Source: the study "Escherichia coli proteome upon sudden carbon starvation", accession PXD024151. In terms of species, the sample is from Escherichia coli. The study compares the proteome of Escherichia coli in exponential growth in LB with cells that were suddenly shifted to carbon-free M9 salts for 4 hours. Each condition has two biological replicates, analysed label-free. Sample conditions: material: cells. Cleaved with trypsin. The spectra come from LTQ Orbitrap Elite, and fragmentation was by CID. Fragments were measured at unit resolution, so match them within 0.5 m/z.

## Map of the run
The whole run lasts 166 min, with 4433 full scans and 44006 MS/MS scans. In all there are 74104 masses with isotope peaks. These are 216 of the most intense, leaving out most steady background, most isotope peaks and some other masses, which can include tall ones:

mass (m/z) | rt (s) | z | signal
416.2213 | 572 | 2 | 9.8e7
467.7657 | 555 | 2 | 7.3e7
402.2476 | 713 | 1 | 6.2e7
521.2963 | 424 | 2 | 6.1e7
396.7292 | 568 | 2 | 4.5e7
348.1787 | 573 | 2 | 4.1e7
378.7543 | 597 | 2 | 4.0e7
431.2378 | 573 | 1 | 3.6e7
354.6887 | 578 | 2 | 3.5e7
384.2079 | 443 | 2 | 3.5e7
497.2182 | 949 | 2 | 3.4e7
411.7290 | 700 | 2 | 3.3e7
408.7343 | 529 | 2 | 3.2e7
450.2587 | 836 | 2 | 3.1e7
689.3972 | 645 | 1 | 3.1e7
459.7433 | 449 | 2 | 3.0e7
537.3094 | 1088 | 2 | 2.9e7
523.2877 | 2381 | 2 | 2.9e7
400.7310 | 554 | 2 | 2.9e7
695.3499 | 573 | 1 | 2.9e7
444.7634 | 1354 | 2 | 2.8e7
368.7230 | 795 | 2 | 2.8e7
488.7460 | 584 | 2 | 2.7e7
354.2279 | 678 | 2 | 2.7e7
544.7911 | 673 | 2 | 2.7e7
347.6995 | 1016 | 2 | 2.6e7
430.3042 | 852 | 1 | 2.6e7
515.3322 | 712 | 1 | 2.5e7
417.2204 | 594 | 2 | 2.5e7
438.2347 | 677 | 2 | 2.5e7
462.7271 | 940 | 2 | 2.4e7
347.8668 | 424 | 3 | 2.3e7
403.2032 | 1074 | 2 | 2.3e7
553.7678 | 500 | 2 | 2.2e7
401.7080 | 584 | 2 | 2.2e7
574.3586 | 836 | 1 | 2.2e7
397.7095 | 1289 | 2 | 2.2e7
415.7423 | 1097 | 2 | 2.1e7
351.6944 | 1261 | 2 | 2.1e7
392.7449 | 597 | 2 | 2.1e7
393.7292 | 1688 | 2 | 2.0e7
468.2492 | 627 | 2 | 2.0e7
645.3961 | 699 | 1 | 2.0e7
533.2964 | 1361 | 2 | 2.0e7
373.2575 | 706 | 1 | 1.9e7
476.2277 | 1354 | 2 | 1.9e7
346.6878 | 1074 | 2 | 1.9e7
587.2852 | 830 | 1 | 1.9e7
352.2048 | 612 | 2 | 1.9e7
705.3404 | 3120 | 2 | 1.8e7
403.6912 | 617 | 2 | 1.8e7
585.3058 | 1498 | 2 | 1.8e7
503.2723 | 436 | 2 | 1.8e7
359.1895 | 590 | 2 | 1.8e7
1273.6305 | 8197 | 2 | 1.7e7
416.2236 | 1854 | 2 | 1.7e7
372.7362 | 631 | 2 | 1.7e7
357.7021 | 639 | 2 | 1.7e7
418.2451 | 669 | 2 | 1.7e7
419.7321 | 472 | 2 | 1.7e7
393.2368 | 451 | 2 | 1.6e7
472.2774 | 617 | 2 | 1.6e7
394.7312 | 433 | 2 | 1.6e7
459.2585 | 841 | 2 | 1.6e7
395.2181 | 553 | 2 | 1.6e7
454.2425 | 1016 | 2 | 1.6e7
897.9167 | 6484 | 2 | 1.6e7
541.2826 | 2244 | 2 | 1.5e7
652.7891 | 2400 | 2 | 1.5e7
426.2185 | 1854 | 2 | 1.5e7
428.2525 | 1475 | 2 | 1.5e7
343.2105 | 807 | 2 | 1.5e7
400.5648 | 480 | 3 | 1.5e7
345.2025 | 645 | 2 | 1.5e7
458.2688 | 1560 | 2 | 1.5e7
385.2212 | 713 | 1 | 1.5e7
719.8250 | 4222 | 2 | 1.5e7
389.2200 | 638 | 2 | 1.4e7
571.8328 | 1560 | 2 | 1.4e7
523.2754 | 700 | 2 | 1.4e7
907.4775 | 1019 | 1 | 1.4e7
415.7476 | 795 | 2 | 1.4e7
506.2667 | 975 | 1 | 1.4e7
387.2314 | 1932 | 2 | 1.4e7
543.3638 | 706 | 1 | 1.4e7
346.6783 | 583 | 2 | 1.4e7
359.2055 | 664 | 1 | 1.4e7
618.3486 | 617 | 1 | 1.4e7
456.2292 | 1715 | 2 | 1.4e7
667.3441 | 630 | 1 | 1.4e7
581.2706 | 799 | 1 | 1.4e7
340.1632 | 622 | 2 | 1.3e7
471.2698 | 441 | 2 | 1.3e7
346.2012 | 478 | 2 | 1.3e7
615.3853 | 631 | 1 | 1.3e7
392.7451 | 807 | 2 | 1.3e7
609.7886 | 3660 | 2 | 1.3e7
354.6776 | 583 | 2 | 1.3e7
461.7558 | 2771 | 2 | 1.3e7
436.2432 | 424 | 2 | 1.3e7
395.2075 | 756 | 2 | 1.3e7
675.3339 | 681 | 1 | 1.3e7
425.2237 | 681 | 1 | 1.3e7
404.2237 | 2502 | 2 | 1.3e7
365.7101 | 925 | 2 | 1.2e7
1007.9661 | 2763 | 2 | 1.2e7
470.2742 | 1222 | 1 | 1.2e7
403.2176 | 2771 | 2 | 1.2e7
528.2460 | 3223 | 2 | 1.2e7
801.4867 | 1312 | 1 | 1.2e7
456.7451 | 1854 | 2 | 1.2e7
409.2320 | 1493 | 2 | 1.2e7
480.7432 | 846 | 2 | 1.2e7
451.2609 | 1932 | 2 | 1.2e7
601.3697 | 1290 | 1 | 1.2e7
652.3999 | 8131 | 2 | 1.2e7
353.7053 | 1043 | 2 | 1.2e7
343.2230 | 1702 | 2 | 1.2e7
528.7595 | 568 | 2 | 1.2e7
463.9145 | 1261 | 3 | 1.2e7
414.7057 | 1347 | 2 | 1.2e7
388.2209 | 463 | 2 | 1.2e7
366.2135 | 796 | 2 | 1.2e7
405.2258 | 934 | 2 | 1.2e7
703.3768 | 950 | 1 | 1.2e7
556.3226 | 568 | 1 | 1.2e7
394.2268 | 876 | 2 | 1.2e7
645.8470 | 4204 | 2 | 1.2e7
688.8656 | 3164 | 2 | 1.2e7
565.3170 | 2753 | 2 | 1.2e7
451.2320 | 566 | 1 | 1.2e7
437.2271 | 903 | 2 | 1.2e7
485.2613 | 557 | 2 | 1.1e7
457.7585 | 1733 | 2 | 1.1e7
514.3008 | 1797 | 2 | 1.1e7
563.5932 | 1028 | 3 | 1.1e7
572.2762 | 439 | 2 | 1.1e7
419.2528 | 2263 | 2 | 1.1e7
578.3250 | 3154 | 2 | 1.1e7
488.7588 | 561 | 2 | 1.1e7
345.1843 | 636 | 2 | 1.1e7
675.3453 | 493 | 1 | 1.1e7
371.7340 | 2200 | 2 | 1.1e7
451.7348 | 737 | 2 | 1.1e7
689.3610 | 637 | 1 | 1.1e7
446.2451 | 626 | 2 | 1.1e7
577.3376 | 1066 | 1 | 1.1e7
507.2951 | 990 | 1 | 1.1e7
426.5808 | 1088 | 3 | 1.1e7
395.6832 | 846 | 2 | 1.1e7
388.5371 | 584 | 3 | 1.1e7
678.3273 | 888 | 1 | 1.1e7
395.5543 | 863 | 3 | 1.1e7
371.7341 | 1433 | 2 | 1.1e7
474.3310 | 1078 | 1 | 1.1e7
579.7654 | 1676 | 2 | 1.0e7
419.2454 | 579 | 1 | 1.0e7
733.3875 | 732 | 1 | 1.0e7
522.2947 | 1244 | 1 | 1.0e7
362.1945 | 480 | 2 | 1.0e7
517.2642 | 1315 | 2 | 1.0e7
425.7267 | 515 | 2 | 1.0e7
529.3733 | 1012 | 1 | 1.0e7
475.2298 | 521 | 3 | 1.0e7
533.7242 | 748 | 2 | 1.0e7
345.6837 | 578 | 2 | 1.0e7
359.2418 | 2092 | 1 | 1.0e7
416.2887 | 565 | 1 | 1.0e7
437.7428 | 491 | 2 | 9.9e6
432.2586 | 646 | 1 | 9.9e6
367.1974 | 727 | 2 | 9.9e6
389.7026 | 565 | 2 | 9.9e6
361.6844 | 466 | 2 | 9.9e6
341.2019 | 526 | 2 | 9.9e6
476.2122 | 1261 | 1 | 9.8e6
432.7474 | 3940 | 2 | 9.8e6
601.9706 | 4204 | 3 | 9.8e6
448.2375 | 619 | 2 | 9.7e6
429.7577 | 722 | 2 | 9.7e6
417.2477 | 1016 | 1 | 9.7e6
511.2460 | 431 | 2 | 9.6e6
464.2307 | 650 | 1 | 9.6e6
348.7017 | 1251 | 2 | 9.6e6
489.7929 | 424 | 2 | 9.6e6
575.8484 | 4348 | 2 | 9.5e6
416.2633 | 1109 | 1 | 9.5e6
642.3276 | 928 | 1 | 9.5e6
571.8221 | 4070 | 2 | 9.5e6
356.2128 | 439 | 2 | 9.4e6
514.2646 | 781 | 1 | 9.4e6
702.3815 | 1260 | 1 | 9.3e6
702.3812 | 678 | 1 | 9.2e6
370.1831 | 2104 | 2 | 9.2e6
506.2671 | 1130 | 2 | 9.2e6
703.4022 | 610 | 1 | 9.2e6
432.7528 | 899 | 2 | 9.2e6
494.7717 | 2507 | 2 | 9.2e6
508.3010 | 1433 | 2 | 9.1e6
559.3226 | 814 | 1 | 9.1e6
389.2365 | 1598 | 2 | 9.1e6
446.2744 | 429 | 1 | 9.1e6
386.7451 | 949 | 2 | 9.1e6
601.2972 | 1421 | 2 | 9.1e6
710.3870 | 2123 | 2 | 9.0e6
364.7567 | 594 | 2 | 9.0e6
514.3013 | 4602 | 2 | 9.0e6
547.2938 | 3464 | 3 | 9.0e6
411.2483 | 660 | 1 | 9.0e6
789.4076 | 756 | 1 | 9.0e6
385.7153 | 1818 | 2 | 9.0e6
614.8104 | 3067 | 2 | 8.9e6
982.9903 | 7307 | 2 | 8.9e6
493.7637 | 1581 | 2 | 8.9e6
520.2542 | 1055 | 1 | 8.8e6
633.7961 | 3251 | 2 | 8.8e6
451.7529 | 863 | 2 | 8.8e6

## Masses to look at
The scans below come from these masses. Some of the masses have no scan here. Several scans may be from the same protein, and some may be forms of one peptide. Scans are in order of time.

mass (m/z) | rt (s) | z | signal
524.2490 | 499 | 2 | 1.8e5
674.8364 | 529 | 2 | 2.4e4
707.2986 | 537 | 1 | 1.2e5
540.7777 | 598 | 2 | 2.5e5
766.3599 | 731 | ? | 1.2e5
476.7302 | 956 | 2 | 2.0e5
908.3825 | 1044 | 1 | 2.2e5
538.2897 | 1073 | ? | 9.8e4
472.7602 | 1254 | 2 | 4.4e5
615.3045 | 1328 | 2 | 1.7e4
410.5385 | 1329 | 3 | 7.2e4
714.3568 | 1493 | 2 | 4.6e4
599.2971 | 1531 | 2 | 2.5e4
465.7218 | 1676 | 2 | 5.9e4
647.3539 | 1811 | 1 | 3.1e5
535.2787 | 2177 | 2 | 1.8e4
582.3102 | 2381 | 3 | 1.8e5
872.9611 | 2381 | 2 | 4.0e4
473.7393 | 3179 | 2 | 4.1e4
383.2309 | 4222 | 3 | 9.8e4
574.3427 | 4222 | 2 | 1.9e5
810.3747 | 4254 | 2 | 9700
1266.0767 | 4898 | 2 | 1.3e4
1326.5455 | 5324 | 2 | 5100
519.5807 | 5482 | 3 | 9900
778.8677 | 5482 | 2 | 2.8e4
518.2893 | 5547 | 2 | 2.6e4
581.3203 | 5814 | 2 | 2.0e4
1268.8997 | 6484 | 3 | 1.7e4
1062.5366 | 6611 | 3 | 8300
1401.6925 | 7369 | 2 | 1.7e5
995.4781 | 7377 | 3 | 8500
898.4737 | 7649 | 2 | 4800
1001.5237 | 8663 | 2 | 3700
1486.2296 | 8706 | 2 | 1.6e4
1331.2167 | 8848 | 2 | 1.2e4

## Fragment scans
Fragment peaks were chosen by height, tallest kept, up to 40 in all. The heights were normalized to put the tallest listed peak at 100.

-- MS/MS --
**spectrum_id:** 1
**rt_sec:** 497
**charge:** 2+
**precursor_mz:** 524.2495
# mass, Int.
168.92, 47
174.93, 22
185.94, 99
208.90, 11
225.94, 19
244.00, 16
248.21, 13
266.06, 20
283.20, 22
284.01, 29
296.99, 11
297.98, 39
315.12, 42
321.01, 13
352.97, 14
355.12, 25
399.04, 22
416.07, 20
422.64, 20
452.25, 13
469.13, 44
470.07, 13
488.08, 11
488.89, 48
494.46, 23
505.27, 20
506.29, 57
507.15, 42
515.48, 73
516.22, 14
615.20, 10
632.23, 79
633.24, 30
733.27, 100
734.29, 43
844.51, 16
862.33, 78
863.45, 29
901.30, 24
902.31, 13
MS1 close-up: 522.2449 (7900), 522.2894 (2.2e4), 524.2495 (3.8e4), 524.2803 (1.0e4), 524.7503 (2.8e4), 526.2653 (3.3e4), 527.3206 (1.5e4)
Annotation:
168.92 b2-NH3
185.94 b2
266.06 y2-H2O
284.01 y2
296.99 b3-H2O
297.98 b3-NH3
315.12 b3
355.12 y3
399.04 b4-NH3
416.07 b4
469.13 y4
470.07 y4 13C
488.89 y8++
515.48 prec-H2O++
615.20 y5-NH3
632.23 y5
633.24 y5 13C
733.27 y6
734.29 y6 13C
862.33 y7
863.45 y7 13C
901.30 b8
902.31 b8 13C
First choice: ANETYNAHK
Chance of being right: 99%

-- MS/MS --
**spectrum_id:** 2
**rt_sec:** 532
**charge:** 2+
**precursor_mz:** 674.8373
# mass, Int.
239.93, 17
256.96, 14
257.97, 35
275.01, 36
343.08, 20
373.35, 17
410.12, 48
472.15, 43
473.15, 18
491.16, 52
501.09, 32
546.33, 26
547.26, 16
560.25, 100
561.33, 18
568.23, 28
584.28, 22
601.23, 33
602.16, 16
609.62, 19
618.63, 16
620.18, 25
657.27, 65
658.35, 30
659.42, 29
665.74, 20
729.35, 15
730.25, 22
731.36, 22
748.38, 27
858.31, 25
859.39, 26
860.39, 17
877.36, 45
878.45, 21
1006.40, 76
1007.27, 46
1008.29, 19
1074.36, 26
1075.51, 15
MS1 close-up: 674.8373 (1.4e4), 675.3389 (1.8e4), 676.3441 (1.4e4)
Annotation:
275.01 y2
343.08 b3
472.15 b4
491.16 y4
584.28 b5-NH3
601.23 b5
620.18 y5
665.74 prec-H2O++
729.35 b6
730.25 y6-H2O
748.38 y6
858.31 b7
859.39 y7-H2O
860.39 y7-H2O 13C
877.36 y7
878.45 y7 13C
1006.40 y8
1007.27 y8 13C
1074.36 b9
1075.51 b9 13C
First choice: LTKEEQESEQK
Chance of being right: 99%

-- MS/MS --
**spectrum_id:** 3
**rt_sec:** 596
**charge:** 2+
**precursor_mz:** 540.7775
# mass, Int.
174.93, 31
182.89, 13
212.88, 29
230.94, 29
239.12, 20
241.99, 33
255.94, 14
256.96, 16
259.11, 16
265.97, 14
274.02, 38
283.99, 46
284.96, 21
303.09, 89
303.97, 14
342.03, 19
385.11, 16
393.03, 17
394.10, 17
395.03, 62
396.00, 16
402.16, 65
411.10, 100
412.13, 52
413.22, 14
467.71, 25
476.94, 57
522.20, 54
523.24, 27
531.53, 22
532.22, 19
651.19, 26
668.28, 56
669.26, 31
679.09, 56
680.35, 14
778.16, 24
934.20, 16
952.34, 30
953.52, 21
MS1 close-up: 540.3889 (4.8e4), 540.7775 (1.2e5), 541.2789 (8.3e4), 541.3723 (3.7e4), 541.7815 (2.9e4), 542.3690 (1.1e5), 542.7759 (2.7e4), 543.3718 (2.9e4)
Annotation:
182.89 b2
255.94 a3
265.97 b3-H2O
283.99 b3
303.09 y2
385.11 y3-NH3 or a4
395.03 b4-H2O
402.16 y3
467.71 b8++
531.53 prec-H2O++
651.19 a6 or y5-NH3
668.28 y5
669.26 y5 13C
679.09 b6
778.16 b7
934.20 b8
First choice: (pyro)-QATEEHVRK
Chance of being right: 99%

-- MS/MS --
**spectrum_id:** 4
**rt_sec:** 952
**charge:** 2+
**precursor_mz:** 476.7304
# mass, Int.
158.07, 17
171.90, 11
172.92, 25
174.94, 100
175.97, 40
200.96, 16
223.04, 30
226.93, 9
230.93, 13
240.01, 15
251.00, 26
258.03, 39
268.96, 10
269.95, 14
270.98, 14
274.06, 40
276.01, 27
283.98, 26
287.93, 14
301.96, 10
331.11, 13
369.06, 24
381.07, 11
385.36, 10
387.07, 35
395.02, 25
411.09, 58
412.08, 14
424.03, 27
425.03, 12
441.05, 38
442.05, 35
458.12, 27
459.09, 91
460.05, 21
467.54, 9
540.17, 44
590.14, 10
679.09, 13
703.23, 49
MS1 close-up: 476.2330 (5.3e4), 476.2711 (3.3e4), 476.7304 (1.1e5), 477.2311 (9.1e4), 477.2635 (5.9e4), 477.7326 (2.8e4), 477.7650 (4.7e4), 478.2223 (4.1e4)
Against scan 3, the neutral mass is about 128.09 Da lighter. Recurring here: that scan's b3 and b6. Moved by the same mass: scan 3's y2 to 174.94 (y1 here), y3 to 274.06 (y2 here), y5 to 540.17 (y4 here).
Annotation:
174.94 y1
274.06 y2
283.98 b3
395.02 b4-H2O
411.09 y3
412.08 y3 13C
467.54 prec-H2O++
540.17 y4
679.09 b6
First choice: (pyro)-QATEEHVR
Chance of being right: 99%

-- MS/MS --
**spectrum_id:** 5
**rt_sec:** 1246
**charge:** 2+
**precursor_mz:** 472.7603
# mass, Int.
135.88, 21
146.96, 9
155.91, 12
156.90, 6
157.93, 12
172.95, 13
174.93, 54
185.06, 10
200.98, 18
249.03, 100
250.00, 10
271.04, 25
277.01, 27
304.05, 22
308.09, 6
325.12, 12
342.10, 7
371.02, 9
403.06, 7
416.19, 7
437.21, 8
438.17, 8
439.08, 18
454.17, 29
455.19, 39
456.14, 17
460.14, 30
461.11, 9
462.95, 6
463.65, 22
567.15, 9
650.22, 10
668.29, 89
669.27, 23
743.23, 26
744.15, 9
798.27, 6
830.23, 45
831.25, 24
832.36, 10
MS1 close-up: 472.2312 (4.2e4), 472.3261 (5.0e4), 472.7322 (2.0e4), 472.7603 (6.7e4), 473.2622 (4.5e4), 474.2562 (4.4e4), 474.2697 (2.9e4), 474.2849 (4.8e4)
Annotation:
135.88 immonium Y
146.96 y1
249.03 a2
277.01 b2
416.19 y6++
439.08 y3
463.65 prec-H2O++
567.15 y4
650.22 y5-H2O
668.29 y5
669.27 b5
798.27 b6
First choice: LYTKYEK
Chance of being right: 99%

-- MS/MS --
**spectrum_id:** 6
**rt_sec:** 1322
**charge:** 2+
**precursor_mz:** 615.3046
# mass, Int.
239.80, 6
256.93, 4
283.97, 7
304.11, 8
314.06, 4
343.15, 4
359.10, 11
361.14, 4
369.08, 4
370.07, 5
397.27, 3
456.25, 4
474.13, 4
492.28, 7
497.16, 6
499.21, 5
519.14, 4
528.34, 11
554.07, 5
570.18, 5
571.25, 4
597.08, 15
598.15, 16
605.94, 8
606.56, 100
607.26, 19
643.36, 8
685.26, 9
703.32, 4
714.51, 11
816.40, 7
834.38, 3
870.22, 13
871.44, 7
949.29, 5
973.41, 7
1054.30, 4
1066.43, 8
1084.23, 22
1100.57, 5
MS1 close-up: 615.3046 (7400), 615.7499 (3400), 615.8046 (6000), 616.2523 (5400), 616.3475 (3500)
Annotation:
314.06 b3
499.21 b5-NH3
528.34 y4
570.18 b6-NH3
606.56 prec-H2O++
607.26 prec-NH3++
643.36 y5
685.26 b7-NH3
714.51 y6
816.40 b8-NH3
973.41 y9
1066.43 b10-NH3
First choice: QQGTTADMIHK
Chance of being right: 99%

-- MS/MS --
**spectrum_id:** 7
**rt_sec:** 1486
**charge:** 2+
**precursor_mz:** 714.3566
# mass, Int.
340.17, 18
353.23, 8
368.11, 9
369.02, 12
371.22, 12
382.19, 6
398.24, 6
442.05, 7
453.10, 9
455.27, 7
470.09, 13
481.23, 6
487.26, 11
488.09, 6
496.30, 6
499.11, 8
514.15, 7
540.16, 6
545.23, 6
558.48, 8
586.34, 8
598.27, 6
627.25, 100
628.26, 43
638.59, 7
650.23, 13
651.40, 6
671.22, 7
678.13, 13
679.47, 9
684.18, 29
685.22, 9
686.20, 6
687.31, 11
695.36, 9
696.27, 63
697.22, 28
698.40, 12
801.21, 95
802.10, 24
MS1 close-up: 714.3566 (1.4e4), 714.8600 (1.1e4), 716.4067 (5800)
Annotation:
353.23 b4-NH3
627.25 b7
628.26 b7 13C
687.31 y6-NH3
801.21 y7
802.10 y7 13C
First choice: KPSGTGVPPQTTEE
Chance of being right: 60%

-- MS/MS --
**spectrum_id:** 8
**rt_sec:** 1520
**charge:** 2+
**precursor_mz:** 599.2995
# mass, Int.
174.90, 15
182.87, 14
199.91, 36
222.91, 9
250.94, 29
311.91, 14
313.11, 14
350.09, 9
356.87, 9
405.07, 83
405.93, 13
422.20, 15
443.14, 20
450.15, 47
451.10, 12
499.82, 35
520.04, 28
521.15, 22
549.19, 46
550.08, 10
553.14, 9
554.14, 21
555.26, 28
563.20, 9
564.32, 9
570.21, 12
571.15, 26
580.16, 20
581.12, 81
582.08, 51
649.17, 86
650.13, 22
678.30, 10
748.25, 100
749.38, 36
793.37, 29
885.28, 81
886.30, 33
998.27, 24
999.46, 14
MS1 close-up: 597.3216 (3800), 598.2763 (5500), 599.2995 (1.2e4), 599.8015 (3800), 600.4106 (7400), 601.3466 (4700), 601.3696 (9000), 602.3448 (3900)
Annotation:
174.90 y1
182.87 b2-NH3
199.91 b2
313.11 b3
405.07 y3
405.93 y3 13C
422.20 a4
443.14 y7++
450.15 b4
451.10 b4 13C
499.82 y8++
520.04 y4
549.19 b5
550.08 b5 13C
649.17 y5
650.13 y5 13C
678.30 b6
748.25 y6
749.38 y6 13C
793.37 b7
885.28 y7
886.30 y7 13C
998.27 y8
999.46 y8 13C
First choice: AQIHVEDTER
Chance of being right: 99%

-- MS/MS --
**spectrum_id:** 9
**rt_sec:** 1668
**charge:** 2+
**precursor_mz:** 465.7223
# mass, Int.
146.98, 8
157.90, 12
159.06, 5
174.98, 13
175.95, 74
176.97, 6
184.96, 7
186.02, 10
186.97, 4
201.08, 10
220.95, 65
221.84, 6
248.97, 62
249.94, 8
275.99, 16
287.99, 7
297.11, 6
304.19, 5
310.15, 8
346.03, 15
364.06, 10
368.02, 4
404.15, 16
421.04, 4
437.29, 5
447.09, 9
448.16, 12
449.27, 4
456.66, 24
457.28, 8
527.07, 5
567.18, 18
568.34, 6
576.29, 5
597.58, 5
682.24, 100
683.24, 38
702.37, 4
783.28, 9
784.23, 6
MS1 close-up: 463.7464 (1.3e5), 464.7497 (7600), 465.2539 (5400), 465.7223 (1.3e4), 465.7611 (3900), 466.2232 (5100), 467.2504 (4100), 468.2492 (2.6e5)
Annotation:
174.98 y1
220.95 a2
248.97 b2
275.99 y2
346.03 b3-H2O
364.06 b3
404.15 y3
456.66 prec-H2O++
527.07 b4
567.18 y4
568.34 y4 13C
682.24 y5
683.24 y5 13C
783.28 y6
First choice: FTDYQTR
Chance of being right: 99%

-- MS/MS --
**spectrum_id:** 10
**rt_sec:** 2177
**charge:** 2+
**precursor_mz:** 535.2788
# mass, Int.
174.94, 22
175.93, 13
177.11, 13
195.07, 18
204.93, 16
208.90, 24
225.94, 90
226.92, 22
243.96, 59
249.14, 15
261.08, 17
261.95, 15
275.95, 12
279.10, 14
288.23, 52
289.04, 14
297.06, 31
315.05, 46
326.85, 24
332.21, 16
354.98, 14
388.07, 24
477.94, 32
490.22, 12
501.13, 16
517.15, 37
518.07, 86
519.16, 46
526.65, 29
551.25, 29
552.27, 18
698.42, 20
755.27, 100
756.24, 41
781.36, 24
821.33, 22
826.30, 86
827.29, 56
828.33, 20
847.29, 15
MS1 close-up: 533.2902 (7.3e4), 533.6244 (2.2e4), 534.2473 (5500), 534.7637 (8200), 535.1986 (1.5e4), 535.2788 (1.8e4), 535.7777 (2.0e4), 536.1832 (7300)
Annotation:
174.94 y1
225.94 b2-H2O
243.96 b2
275.95 y4++
297.06 b3-H2O
315.05 b3
354.98 b4-NH3
388.07 y3
477.94 y8++
501.13 b5-H2O
551.25 y4
698.42 y5
755.27 y6
756.24 y6 13C
781.36 b7
826.30 y7
827.29 y7 13C
First choice: DKAGFYVNR
Chance of being right: 99%

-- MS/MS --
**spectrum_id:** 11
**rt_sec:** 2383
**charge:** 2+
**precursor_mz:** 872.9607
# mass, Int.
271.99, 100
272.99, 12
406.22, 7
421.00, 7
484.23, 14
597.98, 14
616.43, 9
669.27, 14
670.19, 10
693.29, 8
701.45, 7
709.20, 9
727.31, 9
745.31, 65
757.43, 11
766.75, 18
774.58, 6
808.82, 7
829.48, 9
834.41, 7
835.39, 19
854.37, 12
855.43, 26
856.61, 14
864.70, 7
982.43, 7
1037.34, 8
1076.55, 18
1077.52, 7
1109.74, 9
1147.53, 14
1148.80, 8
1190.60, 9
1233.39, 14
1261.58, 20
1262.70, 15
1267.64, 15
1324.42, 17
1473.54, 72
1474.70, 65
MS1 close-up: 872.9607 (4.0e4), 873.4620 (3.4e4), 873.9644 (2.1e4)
Annotation:
271.99 y2
421.00 b4
484.23 y4
597.98 y5
669.27 y6
766.75 y15++
835.39 b9
864.70 prec-NH3++
1076.55 b11
1077.52 b11 13C
1109.74 y10
1147.53 b12
1261.58 b13
1262.70 b13 13C
1267.64 y12
1324.42 y13
1473.54 b15
1474.70 b15 13C
First choice: IVAHGSAQALQANPDPR
Chance of being right: 99%

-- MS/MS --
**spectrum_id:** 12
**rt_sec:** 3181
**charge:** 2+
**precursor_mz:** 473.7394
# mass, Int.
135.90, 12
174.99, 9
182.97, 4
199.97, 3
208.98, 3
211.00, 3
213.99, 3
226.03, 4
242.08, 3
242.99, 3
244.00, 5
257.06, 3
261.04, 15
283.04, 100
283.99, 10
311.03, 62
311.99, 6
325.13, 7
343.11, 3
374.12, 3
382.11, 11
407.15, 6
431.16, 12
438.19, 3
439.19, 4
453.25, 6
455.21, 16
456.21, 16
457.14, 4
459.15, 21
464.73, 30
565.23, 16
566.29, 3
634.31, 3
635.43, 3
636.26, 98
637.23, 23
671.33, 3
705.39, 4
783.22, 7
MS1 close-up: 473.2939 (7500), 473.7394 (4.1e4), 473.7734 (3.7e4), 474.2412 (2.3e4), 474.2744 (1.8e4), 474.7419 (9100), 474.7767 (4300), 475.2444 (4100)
Annotation:
283.04 a2
311.03 b2
382.11 b3
407.15 y3
464.73 prec-H2O++
565.23 y5
566.29 y5 13C
636.26 y6
637.23 b6
First choice: YFASAPYK
Chance of being right: 98%

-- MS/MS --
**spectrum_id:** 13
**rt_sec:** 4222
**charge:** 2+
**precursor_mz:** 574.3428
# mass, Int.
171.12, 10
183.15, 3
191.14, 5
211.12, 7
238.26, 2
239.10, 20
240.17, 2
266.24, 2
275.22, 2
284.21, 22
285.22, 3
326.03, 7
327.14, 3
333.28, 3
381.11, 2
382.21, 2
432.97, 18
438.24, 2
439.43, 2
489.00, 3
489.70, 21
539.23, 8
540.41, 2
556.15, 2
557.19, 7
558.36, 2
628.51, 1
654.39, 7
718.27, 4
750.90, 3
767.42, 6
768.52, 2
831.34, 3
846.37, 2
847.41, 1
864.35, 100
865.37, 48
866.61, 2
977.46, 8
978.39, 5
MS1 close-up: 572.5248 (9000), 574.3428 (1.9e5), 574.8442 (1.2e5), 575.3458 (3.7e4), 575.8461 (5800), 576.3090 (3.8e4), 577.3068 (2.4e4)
Annotation:
171.12 b2
266.24 b3-H2O
275.22 y2
284.21 b3
381.11 b4
432.97 y7++
438.24 y3
489.70 y8++
539.23 y4
540.41 y4 13C
654.39 y5
767.42 y6
768.52 y6 13C
846.37 y7-H2O
864.35 y7
865.37 y7 13C
977.46 y8
978.39 y8 13C
First choice: GILPIDTYKK
Chance of being right: 99%

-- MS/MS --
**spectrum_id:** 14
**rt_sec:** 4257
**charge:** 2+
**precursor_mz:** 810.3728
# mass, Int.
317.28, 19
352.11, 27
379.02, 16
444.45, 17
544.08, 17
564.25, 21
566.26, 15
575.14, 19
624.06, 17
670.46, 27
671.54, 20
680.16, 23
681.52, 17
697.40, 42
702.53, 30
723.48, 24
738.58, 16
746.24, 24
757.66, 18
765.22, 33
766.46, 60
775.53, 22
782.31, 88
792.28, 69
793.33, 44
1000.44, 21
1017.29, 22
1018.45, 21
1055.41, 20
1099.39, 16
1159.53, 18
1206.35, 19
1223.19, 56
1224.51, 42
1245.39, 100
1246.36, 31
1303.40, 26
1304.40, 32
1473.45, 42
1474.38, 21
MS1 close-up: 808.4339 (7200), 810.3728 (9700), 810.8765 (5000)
Annotation:
317.28 y3
575.14 a5 or y9++
1000.44 y8-NH3
1017.29 y8
1245.39 y10
1246.36 y10 13C
1303.40 b10
1473.45 b12
1474.38 b12 13C
First choice: DMQPMWENRDAVK
Chance of being right: 99%

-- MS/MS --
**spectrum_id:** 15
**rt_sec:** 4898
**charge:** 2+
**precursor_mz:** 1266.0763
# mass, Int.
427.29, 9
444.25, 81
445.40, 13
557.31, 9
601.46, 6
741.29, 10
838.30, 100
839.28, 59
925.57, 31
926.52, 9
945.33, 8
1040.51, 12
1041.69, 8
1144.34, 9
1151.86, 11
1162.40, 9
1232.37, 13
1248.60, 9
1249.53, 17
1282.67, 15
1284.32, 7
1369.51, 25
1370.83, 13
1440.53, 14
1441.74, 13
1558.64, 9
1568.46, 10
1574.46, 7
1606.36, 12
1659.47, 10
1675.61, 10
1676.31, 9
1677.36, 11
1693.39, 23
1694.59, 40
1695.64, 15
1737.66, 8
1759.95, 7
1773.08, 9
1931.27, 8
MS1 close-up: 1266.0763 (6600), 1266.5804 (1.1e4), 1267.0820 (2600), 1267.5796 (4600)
Annotation:
444.25 y4
445.40 y4 13C
557.31 y5
601.46 b6
741.29 y7
838.30 y8
839.28 y8 13C
925.57 y9
926.52 y9 13C
945.33 b10-H2O
1040.51 y10
1041.69 y10 13C
1144.34 b12-H2O
1151.86 y23++
1162.40 b12
1232.37 b13-NH3
1249.53 b13
1282.67 y12
1369.51 y13
1440.53 y14
1568.46 y15
1606.36 b16
1675.61 b17-H2O
1693.39 b17
First choice: DLGEVSGDSCQASNQDSPPSIPTAR
Chance of being right: 99%

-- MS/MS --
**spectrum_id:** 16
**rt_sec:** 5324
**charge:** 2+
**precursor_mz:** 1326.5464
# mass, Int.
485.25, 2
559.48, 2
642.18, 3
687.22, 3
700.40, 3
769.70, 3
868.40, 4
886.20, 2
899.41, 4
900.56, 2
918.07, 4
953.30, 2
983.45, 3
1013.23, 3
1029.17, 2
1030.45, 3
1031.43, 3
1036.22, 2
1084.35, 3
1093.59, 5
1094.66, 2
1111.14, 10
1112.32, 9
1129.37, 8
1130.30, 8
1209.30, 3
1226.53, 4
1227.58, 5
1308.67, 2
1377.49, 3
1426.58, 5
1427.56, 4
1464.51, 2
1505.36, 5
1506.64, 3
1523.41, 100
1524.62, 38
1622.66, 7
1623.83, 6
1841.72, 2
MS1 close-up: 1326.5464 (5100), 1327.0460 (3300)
Annotation:
687.22 b7
868.40 y8
899.41 b9-H2O
900.56 b9-H2O 13C
983.45 y9
1013.23 b10-NH3
1030.45 b10
1111.14 b11-H2O
1129.37 b11
1506.64 y14-NH3
1523.41 y14
1622.66 y15
1623.83 y15 13C
1841.72 b18
First choice: DGAEDAQDDLVPSIQDDGC(cam)ESGAC(cam)K
Chance of being right: 90%

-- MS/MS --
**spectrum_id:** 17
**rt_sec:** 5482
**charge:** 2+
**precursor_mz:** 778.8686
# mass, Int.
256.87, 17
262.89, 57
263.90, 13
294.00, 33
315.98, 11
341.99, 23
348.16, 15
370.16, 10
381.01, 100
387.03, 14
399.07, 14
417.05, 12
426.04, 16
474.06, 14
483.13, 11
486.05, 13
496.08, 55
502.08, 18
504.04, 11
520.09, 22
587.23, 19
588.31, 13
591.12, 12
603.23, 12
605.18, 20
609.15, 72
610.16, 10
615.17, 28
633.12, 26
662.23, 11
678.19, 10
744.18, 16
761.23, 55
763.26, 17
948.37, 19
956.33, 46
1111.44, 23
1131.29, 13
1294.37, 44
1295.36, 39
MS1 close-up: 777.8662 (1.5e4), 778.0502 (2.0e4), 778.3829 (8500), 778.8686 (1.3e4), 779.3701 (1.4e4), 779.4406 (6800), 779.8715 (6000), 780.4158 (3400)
Annotation:
262.89 y2
426.04 y3
678.19 y5
1131.29 b10
1294.37 b11
1295.36 b11 13C
First choice: KISAQMGYHDYPF
Chance of being right: 90%

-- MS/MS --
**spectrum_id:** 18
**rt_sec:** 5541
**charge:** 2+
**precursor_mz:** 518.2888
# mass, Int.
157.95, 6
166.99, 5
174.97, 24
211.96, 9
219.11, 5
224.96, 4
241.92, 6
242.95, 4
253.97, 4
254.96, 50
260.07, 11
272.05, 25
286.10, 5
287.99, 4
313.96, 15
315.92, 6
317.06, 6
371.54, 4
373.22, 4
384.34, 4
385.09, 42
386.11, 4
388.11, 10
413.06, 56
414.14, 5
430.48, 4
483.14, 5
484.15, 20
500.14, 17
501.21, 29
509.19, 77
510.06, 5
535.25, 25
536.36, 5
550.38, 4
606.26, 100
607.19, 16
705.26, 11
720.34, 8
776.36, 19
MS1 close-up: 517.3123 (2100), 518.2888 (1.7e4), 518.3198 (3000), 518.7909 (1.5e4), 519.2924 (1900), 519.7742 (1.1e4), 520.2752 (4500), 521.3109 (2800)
Annotation:
241.92 b2-H2O
260.07 y2 or b2
313.96 b3-NH3
317.06 y3
388.11 y4
413.06 b4-NH3
414.14 b4-NH3 13C
483.14 b5-H2O
484.15 b5-NH3
501.21 b5
509.19 prec-H2O++
535.25 y5
536.36 y5 13C
606.26 y6
607.19 y6 13C
705.26 y7
776.36 y8 or b8
First choice: QMAVAFAGLK
Chance of being right: 99%

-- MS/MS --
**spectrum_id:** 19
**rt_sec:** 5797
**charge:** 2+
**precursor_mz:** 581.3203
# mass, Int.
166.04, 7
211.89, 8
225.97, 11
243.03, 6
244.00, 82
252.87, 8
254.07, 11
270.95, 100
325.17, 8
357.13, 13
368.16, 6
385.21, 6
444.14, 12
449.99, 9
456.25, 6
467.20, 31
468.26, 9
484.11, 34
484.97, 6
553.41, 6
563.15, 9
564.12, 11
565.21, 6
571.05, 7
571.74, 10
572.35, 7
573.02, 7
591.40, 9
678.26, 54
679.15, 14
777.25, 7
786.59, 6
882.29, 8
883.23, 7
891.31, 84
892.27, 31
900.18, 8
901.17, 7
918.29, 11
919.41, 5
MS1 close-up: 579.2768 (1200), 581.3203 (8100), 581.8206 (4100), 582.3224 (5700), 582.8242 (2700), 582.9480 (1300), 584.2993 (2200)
Annotation:
225.97 y2-H2O
243.03 a3
244.00 y2
252.87 b3-H2O
254.07 b3-NH3
270.95 b3
357.13 y3
368.16 b4-NH3
385.21 b4
444.14 y4
484.11 b5
484.97 b5 13C
571.05 b6
572.35 prec-H2O++
591.40 y5
678.26 y6
679.15 y6 13C
891.31 y8
892.27 y8 13C
918.29 b9
919.41 b9 13C
First choice: NGVNVSFSIPK
Chance of being right: 99%

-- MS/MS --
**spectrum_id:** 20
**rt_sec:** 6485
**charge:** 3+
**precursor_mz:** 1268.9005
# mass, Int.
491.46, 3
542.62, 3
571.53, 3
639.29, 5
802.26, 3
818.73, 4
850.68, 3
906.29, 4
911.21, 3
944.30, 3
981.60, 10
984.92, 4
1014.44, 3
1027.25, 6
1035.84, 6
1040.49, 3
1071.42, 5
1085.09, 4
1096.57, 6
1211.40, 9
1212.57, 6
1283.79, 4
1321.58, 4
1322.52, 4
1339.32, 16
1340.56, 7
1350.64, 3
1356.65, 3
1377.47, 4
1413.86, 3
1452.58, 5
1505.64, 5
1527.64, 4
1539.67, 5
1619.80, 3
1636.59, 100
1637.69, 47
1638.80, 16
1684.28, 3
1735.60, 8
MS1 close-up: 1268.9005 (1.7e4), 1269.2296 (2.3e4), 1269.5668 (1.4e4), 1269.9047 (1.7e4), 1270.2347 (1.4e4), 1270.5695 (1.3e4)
Annotation:
818.73 y15++
906.29 y8-H2O
981.60 y9
1040.49 b8
1085.09 b19++
1096.57 y10
1211.40 y11
1321.58 y12-H2O
1322.52 y12-NH3
1339.32 y12
1452.58 y13
1527.64 b13
1539.67 y14
1636.59 y15
1637.69 y15 13C
1684.28 b31-H2O++
1735.60 y16
First choice: TLYYQNTRDGAEDAQDDLVPSIQDDGC(cam)ESGAC(cam)KI
Chance of being right: 90%

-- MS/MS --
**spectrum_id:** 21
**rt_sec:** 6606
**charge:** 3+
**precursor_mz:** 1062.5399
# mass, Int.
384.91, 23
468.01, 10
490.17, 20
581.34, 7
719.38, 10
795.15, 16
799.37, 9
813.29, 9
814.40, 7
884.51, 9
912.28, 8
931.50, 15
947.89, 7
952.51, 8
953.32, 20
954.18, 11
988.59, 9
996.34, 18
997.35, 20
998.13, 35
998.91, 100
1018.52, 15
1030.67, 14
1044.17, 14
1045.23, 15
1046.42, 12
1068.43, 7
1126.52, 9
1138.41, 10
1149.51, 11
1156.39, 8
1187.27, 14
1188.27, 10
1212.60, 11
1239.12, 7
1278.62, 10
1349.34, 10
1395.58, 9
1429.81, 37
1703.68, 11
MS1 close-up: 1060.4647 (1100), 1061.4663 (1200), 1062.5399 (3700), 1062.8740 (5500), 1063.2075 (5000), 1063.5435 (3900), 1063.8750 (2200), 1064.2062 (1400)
Annotation:
490.17 y4
719.38 y6
813.29 b8
1030.67 y20++
1126.52 b11
1138.41 y22++
1149.51 y10
1187.27 y23++
1278.62 b13-H2O
1395.58 b14
1429.81 y28++
1703.68 y16
First choice: ITLPGDDTPTDAVVSPSAVTVETAETKPMDK
Chance of being right: 90%

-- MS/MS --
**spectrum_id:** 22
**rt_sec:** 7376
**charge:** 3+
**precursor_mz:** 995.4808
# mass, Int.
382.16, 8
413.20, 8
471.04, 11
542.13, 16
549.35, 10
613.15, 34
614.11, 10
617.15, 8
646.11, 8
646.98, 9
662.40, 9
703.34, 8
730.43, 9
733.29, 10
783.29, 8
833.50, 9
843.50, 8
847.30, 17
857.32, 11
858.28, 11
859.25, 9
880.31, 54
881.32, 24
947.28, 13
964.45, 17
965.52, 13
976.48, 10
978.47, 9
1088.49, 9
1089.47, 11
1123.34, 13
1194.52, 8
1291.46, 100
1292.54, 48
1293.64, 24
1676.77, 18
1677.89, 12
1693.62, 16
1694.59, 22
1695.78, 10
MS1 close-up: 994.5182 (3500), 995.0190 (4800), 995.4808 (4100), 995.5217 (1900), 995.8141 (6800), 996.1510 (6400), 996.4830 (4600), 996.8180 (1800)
Annotation:
382.16 y3-H2O
471.04 y4
542.13 y5
613.15 y6
614.11 y6 13C
646.11 y13++
703.34 b6-NH3 or y14++
733.29 b13++
783.29 y8
847.30 b15++
880.31 y9
881.32 y9 13C
964.45 b8
1123.34 y11
1194.52 y12
1291.46 y13
1292.54 y13 13C
1693.62 b15
First choice: QILDHIMLGDNNTDLPAENPAVAAAEDH
Chance of being right: 90%

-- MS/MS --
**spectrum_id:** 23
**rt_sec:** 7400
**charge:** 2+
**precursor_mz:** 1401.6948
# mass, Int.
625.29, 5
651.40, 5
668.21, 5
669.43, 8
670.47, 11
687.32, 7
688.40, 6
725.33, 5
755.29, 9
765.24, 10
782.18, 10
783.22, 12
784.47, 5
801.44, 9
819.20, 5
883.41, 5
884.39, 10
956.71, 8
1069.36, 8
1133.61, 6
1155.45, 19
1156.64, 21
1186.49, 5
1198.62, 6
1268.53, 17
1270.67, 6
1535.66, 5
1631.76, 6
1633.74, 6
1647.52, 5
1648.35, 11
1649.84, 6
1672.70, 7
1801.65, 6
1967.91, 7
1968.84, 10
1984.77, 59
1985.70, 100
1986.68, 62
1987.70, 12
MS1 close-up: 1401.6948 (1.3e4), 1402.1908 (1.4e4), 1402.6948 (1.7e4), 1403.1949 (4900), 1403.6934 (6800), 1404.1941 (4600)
Annotation:
651.40 y6-NH3
668.21 y6
669.43 b7-H2O
670.47 b7-NH3
687.32 b7
765.24 y7-NH3
782.18 y7
801.44 b8-NH3
883.41 y8
1155.45 y11
1268.53 y12
1647.52 b16
1967.91 y19-NH3
1984.77 y19
First choice: NSTLSALMPSETSSQISNATNGIEPPR
Chance of being right: 90%

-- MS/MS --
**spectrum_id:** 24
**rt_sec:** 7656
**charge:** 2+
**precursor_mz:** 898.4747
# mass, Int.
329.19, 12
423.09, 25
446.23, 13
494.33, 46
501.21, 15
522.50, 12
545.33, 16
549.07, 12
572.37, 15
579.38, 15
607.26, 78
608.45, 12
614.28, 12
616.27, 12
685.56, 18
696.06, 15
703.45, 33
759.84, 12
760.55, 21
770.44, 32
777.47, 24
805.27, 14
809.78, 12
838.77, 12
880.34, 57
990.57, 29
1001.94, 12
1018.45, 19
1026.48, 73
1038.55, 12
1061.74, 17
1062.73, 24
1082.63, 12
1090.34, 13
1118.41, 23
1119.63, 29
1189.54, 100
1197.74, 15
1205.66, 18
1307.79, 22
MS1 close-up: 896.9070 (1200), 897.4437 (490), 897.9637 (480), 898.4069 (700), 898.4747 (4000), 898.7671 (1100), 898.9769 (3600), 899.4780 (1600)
Annotation:
423.09 b4
494.33 b5
545.33 y5
579.38 a6
607.26 b6
608.45 b6 13C
703.45 y7
770.44 b7
1026.48 y10
1189.54 y11
First choice: (pyro)-QVDPAIYPLIGTQGQGR
Chance of being right: 90%

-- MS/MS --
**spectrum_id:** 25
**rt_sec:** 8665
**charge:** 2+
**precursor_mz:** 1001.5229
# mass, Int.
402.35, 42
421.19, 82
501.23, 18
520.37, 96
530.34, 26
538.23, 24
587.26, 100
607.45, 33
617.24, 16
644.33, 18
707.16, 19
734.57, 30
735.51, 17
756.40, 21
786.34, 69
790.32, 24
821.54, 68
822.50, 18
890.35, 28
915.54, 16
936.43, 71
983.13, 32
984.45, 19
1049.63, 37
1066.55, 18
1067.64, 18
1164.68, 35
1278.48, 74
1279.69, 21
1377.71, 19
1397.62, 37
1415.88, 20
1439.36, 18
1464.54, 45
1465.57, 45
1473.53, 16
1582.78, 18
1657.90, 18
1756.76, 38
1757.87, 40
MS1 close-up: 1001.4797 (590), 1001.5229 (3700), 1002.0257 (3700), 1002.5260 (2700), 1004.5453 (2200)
Annotation:
402.35 y4
421.19 b4-H2O
520.37 b5-H2O
530.34 y5
538.23 b5
587.26 y6
607.45 b6-H2O
734.57 y7
735.51 y7 13C
821.54 y8
822.50 y8 13C
936.43 y9
1049.63 y10
1066.55 b10
1164.68 y11
1278.48 y12
1377.71 y13
1415.88 b13
1464.54 y14
1465.57 y14 13C
1582.78 b15-H2O
1657.90 b16
1756.76 b17
1757.87 b17 13C
First choice: (pyro)-QIITVSVNDLDSFGQGVAR
Chance of being right: 99%

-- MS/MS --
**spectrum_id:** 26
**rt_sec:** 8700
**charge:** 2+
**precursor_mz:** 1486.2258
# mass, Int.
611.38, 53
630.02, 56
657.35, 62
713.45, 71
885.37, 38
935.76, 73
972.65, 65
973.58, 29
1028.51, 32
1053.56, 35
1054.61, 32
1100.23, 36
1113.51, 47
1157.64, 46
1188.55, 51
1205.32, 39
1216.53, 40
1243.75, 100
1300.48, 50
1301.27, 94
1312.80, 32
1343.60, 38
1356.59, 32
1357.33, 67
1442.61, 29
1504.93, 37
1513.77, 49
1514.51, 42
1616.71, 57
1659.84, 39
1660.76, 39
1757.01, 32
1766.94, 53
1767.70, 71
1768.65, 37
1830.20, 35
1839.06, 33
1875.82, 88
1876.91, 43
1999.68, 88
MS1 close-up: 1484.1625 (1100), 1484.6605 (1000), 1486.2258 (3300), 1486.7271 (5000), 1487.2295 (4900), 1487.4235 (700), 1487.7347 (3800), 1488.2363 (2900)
Annotation:
657.35 b6
972.65 y9
973.58 y9 13C
1312.80 y13
1357.33 y26++
1659.84 b15
1660.76 b15 13C
1757.01 b16
1875.82 y17
1876.91 y17 13C
First choice: (pyro)-QFLDGIADGPVPFRYPAGDYHADLLPGS
Chance of being right: 90%

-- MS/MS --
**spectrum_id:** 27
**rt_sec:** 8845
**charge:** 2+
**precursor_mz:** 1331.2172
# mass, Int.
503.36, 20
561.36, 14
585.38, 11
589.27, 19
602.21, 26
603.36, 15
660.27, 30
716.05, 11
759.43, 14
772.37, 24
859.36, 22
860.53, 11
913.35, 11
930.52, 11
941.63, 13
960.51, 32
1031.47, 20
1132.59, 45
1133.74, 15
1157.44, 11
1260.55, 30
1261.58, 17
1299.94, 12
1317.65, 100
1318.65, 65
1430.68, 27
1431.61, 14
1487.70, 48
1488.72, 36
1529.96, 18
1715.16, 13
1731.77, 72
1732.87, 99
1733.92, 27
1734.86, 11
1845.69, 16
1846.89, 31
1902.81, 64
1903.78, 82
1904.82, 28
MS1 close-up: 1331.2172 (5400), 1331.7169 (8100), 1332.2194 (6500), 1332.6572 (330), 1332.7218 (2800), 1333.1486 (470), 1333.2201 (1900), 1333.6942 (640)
Annotation:
503.36 y5
589.27 b6
602.21 y6
660.27 b7
716.05 y15++
759.43 b8
772.37 y8
859.36 y9
860.53 y9 13C
913.35 b10-NH3
930.52 b10
960.51 y10
1031.47 y11
1132.59 y12
1133.74 y12 13C
1157.44 b12-NH3
1260.55 y13
1261.58 y13 13C
1317.65 y14
1318.65 y14 13C
1430.68 y15
1431.61 y15 13C
1487.70 y16
1488.72 y16 13C
1731.77 y18
1902.81 y20
1903.78 y20 13C
First choice: VGDFAVAVGNPFGLGQTATSGIVSALGR
Chance of being right: 99%

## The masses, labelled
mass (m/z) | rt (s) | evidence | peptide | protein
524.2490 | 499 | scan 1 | ANETYNAHK | mrdA
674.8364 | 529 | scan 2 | LTKEEQESEQK | mdoH
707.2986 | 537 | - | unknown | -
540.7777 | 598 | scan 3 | (pyro)-QATEEHVRK | ycgM
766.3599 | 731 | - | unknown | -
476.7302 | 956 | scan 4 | (pyro)-QATEEHVR | ycgM
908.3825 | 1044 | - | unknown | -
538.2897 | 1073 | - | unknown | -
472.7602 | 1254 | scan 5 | LYTKYEK | nrdA
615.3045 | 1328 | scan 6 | QQGTTADMIHK | ycgM
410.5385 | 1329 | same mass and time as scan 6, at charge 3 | QQGTTADMIHK | ycgM
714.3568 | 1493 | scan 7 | KPSGTGVPPQTTEE (uncertain) | srmB, if the peptide is right
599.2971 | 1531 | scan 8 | AQIHVEDTER | rihA
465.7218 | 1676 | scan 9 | FTDYQTR | mrdA
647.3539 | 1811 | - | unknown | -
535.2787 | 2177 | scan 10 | DKAGFYVNR | fadJ
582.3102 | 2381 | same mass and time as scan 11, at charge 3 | IVAHGSAQALQANPDPR | mlaF
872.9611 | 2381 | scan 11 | IVAHGSAQALQANPDPR | mlaF
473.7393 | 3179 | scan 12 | YFASAPYK | mrdA
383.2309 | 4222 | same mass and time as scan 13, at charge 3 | GILPIDTYKK | nrdA
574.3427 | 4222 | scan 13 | GILPIDTYKK | nrdA
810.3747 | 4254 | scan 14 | DMQPMWENRDAVK | ycbB
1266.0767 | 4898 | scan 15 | DLGEVSGDSCQASNQDSPPSIPTAR | rcsF
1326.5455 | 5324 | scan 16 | DGAEDAQDDLVPSIQDDGC(cam)ESGAC(cam)K | nrdA
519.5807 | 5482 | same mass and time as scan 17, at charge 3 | KISAQMGYHDYPF | kdgR
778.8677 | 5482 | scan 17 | KISAQMGYHDYPF | kdgR
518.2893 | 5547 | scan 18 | QMAVAFAGLK | yggS
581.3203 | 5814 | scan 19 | NGVNVSFSIPK | potF
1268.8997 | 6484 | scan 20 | TLYYQNTRDGAEDAQDDLVPSIQDDGC(cam)ESGAC(cam)KI | nrdA
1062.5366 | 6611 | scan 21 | ITLPGDDTPTDAVVSPSAVTVETAETKPMDK | ycbB
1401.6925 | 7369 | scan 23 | NSTLSALMPSETSSQISNATNGIEPPR | nrdA
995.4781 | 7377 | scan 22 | QILDHIMLGDNNTDLPAENPAVAAAEDH | mrdA
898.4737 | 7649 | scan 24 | (pyro)-QVDPAIYPLIGTQGQGR | fadJ
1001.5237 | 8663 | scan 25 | (pyro)-QIITVSVNDLDSFGQGVAR | rlmD
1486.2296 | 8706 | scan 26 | (pyro)-QFLDGIADGPVPFRYPAGDYHADLLPGS | mlaF
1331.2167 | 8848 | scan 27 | VGDFAVAVGNPFGLGQTATSGIVSALGR | degQ

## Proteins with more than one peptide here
- Scans 1, 9, 12 and 22: 4 peptides of Peptidoglycan D,D-transpeptidase MrdA (mrdA, P0AD67). These scans cover residues 47-53, 533-540, 555-563 and 606-633 of its 633 residues.
- Scans 3, 4 and 6: 3 peptides of Oxaloacetate tautomerase YcgM (ycgM, P76004). These scans cover residues 83-91 and 158-168 of its 219 residues.
- Scans 5, 13, 16, 20 and 23: 5 peptides of Ribonucleoside-diphosphate reductase 1 subunit alpha (nrdA, P00452). These scans cover residues 378-384, 576-585, 613-639 and 728-761 of its 761 residues.
- Scans 10 and 24: 2 peptides of Fatty acid oxidation complex subunit alpha (fadJ, P77399). These scans cover residues 489-497 and 596-612 of its 714 residues.
- Scans 11 and 26: 2 peptides of Intermembrane phospholipid transport system ATP-binding protein MlaF (mlaF, P63388). These scans cover residues 223-239 and 242-269 of its 269 residues.
- Scans 14 and 21: 2 peptides of Probable L,D-transpeptidase YcbB (ycbB, P22525). These scans cover residues 102-114 and 271-301 of its 615 residues.